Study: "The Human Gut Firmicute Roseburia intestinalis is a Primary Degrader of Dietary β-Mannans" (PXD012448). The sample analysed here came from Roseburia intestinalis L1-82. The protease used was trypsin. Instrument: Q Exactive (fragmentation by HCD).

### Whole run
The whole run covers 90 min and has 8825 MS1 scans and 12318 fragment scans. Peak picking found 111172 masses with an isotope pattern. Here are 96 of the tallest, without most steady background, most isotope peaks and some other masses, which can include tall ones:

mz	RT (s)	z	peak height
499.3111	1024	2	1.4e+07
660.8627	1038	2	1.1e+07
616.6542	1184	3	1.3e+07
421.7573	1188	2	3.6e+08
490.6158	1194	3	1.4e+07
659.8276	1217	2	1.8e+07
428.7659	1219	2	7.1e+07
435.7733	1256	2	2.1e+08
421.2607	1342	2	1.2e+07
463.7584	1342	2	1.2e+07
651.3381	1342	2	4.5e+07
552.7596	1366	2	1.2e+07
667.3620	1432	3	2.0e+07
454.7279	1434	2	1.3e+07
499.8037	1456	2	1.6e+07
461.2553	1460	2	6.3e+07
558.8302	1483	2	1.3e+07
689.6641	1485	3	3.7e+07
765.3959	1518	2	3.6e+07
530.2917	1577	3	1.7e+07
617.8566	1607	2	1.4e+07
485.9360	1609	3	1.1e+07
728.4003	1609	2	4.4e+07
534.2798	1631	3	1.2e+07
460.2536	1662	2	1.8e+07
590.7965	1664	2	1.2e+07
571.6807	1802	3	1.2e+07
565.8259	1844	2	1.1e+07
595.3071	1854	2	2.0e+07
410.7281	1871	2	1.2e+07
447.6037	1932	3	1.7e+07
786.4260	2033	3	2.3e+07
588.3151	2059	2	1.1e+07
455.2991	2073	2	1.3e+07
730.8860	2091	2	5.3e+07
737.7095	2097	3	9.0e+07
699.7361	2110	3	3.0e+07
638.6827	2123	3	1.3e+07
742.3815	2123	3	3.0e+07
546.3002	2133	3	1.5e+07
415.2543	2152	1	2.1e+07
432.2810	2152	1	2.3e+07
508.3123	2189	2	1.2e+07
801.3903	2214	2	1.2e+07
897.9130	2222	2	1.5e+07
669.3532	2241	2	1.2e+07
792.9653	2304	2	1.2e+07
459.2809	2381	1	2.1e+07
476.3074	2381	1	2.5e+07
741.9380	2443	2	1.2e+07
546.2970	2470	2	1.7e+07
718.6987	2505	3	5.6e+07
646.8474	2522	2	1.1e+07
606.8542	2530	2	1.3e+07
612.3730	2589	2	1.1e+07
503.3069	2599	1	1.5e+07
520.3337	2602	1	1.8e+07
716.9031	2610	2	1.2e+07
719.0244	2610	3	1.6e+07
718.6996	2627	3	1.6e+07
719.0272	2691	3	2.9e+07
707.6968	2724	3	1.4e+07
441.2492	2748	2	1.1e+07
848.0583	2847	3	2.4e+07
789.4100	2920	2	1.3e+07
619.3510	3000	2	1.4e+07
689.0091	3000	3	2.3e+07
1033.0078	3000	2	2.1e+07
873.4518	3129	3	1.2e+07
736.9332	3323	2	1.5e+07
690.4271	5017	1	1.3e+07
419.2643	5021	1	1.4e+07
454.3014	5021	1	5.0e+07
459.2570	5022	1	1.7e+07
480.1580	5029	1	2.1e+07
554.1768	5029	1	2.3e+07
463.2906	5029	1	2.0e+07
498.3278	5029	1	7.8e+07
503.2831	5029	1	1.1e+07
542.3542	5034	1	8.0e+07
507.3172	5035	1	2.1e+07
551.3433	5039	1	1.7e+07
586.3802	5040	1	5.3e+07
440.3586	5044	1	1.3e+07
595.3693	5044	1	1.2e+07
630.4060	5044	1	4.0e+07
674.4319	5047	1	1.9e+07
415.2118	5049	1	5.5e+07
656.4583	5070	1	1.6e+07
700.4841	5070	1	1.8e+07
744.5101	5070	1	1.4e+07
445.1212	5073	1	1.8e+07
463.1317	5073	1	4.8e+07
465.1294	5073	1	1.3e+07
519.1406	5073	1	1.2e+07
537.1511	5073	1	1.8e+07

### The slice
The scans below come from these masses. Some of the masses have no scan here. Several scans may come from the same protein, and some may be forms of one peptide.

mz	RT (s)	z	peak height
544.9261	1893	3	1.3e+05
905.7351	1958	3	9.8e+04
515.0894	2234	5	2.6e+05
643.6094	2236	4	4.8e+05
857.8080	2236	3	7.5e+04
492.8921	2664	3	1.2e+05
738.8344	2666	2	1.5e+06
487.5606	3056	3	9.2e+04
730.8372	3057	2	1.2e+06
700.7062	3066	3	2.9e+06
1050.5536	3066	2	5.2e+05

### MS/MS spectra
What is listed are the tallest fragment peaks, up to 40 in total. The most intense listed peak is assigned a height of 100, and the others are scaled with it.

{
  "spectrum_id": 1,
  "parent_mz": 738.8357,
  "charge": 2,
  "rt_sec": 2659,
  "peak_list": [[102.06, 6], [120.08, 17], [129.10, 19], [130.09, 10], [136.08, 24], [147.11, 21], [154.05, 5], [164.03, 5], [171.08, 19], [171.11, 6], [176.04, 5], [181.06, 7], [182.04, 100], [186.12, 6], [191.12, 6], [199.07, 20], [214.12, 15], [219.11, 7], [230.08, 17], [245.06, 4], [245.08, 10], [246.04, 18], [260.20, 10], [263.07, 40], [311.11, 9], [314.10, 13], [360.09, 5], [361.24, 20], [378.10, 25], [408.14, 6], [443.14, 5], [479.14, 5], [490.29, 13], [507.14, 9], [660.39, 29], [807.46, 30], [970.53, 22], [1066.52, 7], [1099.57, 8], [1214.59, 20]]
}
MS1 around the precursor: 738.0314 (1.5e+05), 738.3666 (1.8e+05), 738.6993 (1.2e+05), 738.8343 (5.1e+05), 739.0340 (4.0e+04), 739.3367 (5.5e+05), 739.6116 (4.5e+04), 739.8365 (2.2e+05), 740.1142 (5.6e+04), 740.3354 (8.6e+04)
Peak labels:
  147.11 y1 +K
  260.20 y2 +L
  361.24 y3 +T
  490.29 y4 +E
  660.39 y6 +GL
  807.46 y7 +F
  970.53 y8 +Y
  1099.57 y9 +E
  1214.59 y10 +D
  263.07 b2 +DM[Oxidation]
  378.10 b3 +D
  507.14 b4 +E
  129.10 y1-H2O
  130.09 y1-NH3
  199.07 b2-CH4SO
  245.06 b2-H2O
  314.10 b3-CH4SO
  360.09 b3-H2O
  443.14 b4-CH4SO
  479.14 a4
  171.11 internal-GL
  245.08 internal-DE
  408.14 internal-DEY
  102.06 imm E
  120.08 imm F
  136.08 imm Y
Candidate: DM[Oxidation]DEYFGLETLK
Certainty: very strong, 99%
Source protein: Small ribosomal subunit protein uS9 (rpsI, C7G8L2)

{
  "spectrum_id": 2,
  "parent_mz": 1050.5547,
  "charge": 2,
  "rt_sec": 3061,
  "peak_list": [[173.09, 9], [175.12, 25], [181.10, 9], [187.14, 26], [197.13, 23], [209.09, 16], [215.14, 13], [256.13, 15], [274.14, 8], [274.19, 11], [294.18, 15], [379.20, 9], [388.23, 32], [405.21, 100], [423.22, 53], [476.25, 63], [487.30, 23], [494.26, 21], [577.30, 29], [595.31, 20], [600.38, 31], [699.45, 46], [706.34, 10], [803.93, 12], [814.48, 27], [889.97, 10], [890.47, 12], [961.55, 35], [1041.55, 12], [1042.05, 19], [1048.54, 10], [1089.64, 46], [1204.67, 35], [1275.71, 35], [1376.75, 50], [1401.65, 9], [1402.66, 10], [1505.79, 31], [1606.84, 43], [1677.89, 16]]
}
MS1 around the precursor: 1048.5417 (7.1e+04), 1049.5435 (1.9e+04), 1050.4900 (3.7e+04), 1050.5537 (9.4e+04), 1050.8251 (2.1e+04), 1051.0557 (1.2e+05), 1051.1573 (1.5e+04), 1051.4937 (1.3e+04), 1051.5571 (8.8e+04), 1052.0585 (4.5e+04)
Peak labels:
  175.12 y1 +R
  274.19 y2 +V
  388.23 y3 +N
  487.30 y4 +V
  600.38 y5 +L
  699.45 y6 +V
  814.48 y7 +D
  961.55 y8 +F
  1089.64 y9 +K
  1204.67 y10 +D
  1275.71 y11 +A
  1376.75 y12 +T
  1505.79 y13 +E
  1606.84 y14 +T
  803.93 y14 2+
  1677.89 y15 +A
  889.97 y16 2+ +T
  209.09 b2 +[Gln->pyro-Glu]-QP
  423.22 b4 +LT
  494.26 b5 +A
  595.31 b6 +T
  1401.65 b13
  405.21 b4-H2O
  476.25 b5-H2O
  577.30 b6-H2O
  706.34 b7-H2O
  181.10 a2
  294.18 a3
  1041.55 p-H2O 2+
  173.09 internal-TA
  187.14 internal-LT-CO
  197.13 internal-LT-H2O
  215.14 internal-LT
  256.13 internal-TAT-H2O
  274.14 internal-TAT
  890.47 y16 2+ isotope
  1042.05 p-H2O 2+ isotope
  1402.66 b13 isotope
Candidate: [Gln->pyro-Glu]-QPLTATETADKFDVLVNVR
Certainty: very strong, 99%
Source protein: Small ribosomal subunit protein uS9 (rpsI, C7G8L2)

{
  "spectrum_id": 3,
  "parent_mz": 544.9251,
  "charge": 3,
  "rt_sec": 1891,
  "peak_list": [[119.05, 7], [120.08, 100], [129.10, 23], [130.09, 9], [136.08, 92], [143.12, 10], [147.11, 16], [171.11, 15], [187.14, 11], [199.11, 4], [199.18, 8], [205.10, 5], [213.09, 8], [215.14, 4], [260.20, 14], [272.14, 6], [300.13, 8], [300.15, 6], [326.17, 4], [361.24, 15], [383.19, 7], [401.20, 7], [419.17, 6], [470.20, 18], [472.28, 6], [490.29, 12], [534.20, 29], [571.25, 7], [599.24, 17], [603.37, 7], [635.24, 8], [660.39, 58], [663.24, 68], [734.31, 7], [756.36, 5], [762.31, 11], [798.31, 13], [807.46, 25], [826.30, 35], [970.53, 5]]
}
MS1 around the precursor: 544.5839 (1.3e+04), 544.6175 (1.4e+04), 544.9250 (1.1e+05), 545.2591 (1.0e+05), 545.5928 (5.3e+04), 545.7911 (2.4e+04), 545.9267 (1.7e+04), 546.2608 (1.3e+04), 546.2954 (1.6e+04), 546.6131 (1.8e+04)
Compared with scan 1, the neutral mass is about 156.10 Da heavier. Shared peaks include scan 1's y1, y2, y3, y4, y6, y7 and y8. Moved by the same mass: scan 1's b2 to 419.17 (b3 here), b3 to 534.20 (b4 here), b4 to 663.24 (b5 here).
Peak labels:
  147.11 y1 +K
  260.20 y2 +L
  361.24 y3 +T
  490.29 y4 +E
  603.37 y5 +L
  660.39 y6 +G
  807.46 y7 +F
  970.53 y8 +Y
  272.14 b2 +RD
  419.17 b3 +M[Oxidation]
  534.20 b4 +D
  663.24 b5 +E
  826.30 b6 +Y
  129.10 y1-H2O
  130.09 y1-NH3
  472.28 y4-H2O
  470.20 b4-CH4SO
  599.24 b5-CH4SO
  762.31 b6-CH4SO
  635.24 a5
  798.31 a6
  143.12 internal-GL-CO
  171.11 internal-GL
  187.14 internal-TL-CO
  205.10 internal-FG
  215.14 internal-TL
  300.15 internal-GLE
  401.20 internal-GLET
  120.08 imm F
  136.08 imm Y
Candidate: RDM[Oxidation]DEYFGLETLK
Certainty: very strong, 99%
Source protein: Small ribosomal subunit protein uS9 (rpsI, C7G8L2)

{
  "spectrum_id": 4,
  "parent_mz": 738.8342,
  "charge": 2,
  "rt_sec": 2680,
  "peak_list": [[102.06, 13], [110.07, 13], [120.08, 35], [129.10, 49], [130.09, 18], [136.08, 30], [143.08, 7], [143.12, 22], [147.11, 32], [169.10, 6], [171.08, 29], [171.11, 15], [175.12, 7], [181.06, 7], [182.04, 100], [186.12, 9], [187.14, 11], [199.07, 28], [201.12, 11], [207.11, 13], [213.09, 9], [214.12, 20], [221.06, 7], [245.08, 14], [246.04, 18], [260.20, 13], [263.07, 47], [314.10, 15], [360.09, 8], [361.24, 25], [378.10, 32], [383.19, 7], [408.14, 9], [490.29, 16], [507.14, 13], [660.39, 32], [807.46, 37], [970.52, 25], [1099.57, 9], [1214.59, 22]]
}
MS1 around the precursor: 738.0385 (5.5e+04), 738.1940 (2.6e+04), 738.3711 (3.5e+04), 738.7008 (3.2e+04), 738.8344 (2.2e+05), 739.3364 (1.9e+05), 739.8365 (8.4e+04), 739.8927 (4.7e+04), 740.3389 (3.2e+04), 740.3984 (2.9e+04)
Same precursor as scan 1 and at about the same time. Recurring here: scan 1's y2, y3, y4, y6, y7, y8, y9 and y10.
Peak labels:
  147.11 y1 +K
  260.20 y2 +L
  361.24 y3 +T
  490.29 y4 +E
  660.39 y6 +GL
  807.46 y7 +F
  970.52 y8 +Y
  1099.57 y9 +E
  1214.59 y10 +D
  263.07 b2 +DM[Oxidation]
  378.10 b3 +D
  507.14 b4 +E
  129.10 y1-H2O
  130.09 y1-NH3
  199.07 b2-CH4SO
  314.10 b3-CH4SO
  360.09 b3-H2O
  143.12 internal-GL-CO
  171.11 internal-GL
  245.08 internal-DE
  408.14 internal-DEY
  102.06 imm E
  120.08 imm F
  136.08 imm Y
Candidate: DM[Oxidation]DEYFGLETLK
Certainty: very strong, 99%
Source protein: Small ribosomal subunit protein uS9 (rpsI, C7G8L2)

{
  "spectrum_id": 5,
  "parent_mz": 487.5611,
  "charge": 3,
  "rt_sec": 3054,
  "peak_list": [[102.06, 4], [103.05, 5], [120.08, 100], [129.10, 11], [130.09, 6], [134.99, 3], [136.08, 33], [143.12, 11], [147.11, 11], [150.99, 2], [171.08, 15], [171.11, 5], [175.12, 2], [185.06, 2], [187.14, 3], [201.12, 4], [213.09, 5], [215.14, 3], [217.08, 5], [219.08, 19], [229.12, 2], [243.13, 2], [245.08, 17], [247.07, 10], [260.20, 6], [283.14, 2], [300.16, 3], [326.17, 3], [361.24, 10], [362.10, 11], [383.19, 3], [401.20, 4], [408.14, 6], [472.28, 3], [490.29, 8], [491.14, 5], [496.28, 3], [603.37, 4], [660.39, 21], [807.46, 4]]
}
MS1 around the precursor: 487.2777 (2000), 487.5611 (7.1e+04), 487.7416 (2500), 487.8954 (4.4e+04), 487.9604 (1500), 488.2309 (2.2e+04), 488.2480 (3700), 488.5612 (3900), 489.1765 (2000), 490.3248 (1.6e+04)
Relative to scan 4, the neutral mass is about 15.99 Da lighter. Shared peaks include scan 4's y1, y2, y3, y4, y6 and y7. Shifted by that mass: that scan's b2 to 247.07, b3 to 362.10, b4 to 491.14.
Peak labels:
  147.11 y1 +K
  260.20 y2 +L
  361.24 y3 +T
  490.29 y4 +E
  603.37 y5 +L
  660.39 y6 +G
  807.46 y7 +F
  247.07 b2 +DM
  362.10 b3 +D
  491.14 b4 +E
  129.10 y1-H2O
  130.09 y1-NH3
  472.28 y4-H2O
  219.08 a2
  143.12 internal-GL-CO
  171.11 internal-GL
  187.14 internal-TL-CO
  215.14 internal-TL
  217.08 internal-DE-CO
  243.13 internal-LE
  245.08 internal-DE
  300.16 internal-GLE
  401.20 internal-GLET
  408.14 internal-DEY
  102.06 imm E
  120.08 imm F
  136.08 imm Y
Candidate: DMDEYFGLETLK
Certainty: very strong, 99%
Source protein: Small ribosomal subunit protein uS9 (rpsI, C7G8L2)

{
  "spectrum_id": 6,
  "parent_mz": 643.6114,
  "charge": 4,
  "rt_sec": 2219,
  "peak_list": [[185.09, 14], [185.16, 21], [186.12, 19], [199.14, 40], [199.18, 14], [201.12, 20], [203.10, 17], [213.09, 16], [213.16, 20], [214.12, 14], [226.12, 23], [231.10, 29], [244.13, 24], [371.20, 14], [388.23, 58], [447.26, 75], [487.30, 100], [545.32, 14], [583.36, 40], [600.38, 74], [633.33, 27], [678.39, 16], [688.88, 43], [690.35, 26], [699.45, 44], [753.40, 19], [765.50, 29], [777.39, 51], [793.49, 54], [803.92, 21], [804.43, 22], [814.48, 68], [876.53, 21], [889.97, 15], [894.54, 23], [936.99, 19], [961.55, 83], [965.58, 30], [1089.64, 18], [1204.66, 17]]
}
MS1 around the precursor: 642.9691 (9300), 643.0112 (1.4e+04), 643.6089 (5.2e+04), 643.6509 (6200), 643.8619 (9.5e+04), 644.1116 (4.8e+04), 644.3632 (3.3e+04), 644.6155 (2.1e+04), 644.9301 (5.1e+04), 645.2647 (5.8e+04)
Compared with scan 2, the neutral mass is about 471.32 Da heavier. The peaks in common include that scan's y5, y6, y7, y8, y9, y10, y14 2+ and y16 2+. Shifted by that mass: scan 2's b4 to 894.54 (b8 here), b5 to 965.58 (b9 here).
Peak labels:
  388.23 y3 +NVR
  487.30 y4 +V
  600.38 y5 +L
  699.45 y6 +V
  814.48 y7 +D
  961.55 y8 +F
  1089.64 y9 +K
  545.32 y9 2+
  1204.66 y10 +D
  688.88 y12 2+ +TA
  753.40 y13 2+ +E
  803.92 y14 2+ +T
  889.97 y16 2+ +TA
  199.14 b2 +VV
  583.36 b5 +VRQ[Deamidated]
  793.49 b7 +PL
  894.54 b8 +T
  965.58 b9 +A
  936.99 b17 2+
  371.20 y3-NH3
  876.53 b8-H2O
  765.50 a7
  185.16 internal-VL-CO
  186.12 internal-VN-CO
  203.10 internal-TE-CO
  213.09 internal-TE-H2O
  213.16 internal-VL
  214.12 internal-VN
  231.10 internal-TE
  244.13 internal-DK
  804.43 y14 2+ isotope
Candidate: VVVRQ[Deamidated]PLTATETADKFDVLVNVR
Certainty: strong, 95%
Source protein: Small ribosomal subunit protein uS9 (rpsI, C7G8L2)

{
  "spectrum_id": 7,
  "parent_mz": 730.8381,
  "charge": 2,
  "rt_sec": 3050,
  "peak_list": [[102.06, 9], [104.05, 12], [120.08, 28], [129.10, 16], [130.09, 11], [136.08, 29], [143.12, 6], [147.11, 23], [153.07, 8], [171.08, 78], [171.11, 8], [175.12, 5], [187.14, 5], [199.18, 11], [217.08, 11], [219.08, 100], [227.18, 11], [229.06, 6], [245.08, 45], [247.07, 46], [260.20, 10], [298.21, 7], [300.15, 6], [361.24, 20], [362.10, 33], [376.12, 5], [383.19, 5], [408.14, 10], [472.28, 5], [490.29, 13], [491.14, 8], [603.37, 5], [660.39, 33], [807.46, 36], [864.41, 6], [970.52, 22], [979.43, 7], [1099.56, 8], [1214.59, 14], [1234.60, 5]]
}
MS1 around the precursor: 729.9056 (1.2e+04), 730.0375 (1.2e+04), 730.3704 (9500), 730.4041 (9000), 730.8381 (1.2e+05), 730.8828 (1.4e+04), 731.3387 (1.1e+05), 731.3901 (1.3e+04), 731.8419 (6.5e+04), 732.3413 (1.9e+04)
The same neutral mass as scan 5, in a different charge state and at about the same time. Shared peaks include that scan's b4, y1, y2, y3, y4, y5, y6 and y7.
Peak labels:
  147.11 y1 +K
  260.20 y2 +L
  361.24 y3 +T
  490.29 y4 +E
  603.37 y5 +L
  660.39 y6 +G
  807.46 y7 +F
  970.52 y8 +Y
  1099.56 y9 +E
  1214.59 y10 +D
  247.07 b2 +DM
  362.10 b3 +D
  491.14 b4 +E
  129.10 y1-H2O
  130.09 y1-NH3
  472.28 y4-H2O
  229.06 b2-H2O
  219.08 a2
  143.12 internal-GL-CO
  171.11 internal-GL
  217.08 internal-DE-CO
  245.08 internal-DE
  300.15 internal-GLE
  376.12 internal-MDE
  408.14 internal-DEY
  102.06 imm E
  104.05 imm M
  120.08 imm F
  136.08 imm Y
Candidate: DMDEYFGLETLK
Certainty: very strong, 99%
Source protein: Small ribosomal subunit protein uS9 (rpsI, C7G8L2)

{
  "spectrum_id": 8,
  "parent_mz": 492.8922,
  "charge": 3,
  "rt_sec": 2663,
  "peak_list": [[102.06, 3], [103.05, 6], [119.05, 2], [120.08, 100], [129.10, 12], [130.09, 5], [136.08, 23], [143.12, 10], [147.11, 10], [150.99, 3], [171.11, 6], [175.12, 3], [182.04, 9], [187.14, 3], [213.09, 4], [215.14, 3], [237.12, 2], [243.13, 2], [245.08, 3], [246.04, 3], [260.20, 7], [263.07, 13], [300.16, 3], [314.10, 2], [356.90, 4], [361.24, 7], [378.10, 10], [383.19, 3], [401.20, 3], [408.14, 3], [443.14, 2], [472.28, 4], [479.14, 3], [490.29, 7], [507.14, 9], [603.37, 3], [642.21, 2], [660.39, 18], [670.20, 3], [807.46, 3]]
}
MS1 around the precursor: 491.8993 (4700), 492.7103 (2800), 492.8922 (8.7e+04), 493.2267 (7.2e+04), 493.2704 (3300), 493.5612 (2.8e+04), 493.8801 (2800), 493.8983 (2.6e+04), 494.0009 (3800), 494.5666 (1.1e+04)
Same neutral mass as scan 4, in a different charge state and at about the same time. The peaks in common include that scan's b3, b4, y1, y2, y3, y4, y6 and y7.
Peak labels:
  147.11 y1 +K
  260.20 y2 +L
  361.24 y3 +T
  490.29 y4 +E
  603.37 y5 +L
  660.39 y6 +G
  807.46 y7 +F
  263.07 b2 +DM[Oxidation]
  378.10 b3 +D
  507.14 b4 +E
  670.20 b5 +Y
  129.10 y1-H2O
  130.09 y1-NH3
  472.28 y4-H2O
  314.10 b3-CH4SO
  443.14 b4-CH4SO
  479.14 a4
  642.21 a5
  143.12 internal-GL-CO
  171.11 internal-GL
  187.14 internal-TL-CO
  215.14 internal-TL
  243.13 internal-LE
  245.08 internal-DE
  300.16 internal-GLE
  401.20 internal-GLET
  408.14 internal-DEY
  102.06 imm E
  120.08 imm F
  136.08 imm Y
Candidate: DM[Oxidation]DEYFGLETLK
Certainty: very strong, 99%
Source protein: Small ribosomal subunit protein uS9 (rpsI, C7G8L2)

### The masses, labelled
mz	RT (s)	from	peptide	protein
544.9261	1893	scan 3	RDM[Oxidation]DEYFGLETLK	rpsI
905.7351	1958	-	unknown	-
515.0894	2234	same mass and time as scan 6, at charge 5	VVVRQ[Deamidated]PLTATETADKFDVLVNVR	rpsI
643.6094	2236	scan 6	VVVRQ[Deamidated]PLTATETADKFDVLVNVR	rpsI
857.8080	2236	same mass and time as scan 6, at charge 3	VVVRQ[Deamidated]PLTATETADKFDVLVNVR	rpsI
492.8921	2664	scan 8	DM[Oxidation]DEYFGLETLK	rpsI
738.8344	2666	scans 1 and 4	DM[Oxidation]DEYFGLETLK	rpsI
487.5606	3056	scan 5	DMDEYFGLETLK	rpsI
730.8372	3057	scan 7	DMDEYFGLETLK	rpsI
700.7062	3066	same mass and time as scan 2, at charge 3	[Gln->pyro-Glu]-QPLTATETADKFDVLVNVR	rpsI
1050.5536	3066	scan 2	[Gln->pyro-Glu]-QPLTATETADKFDVLVNVR	rpsI

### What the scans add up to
- Scans 1, 2, 3, 4, 5, 6, 7 and 8: 4 peptides of Small ribosomal subunit protein uS9 (rpsI, C7G8L2). These scans cover residues 33-68 of its 130 residues.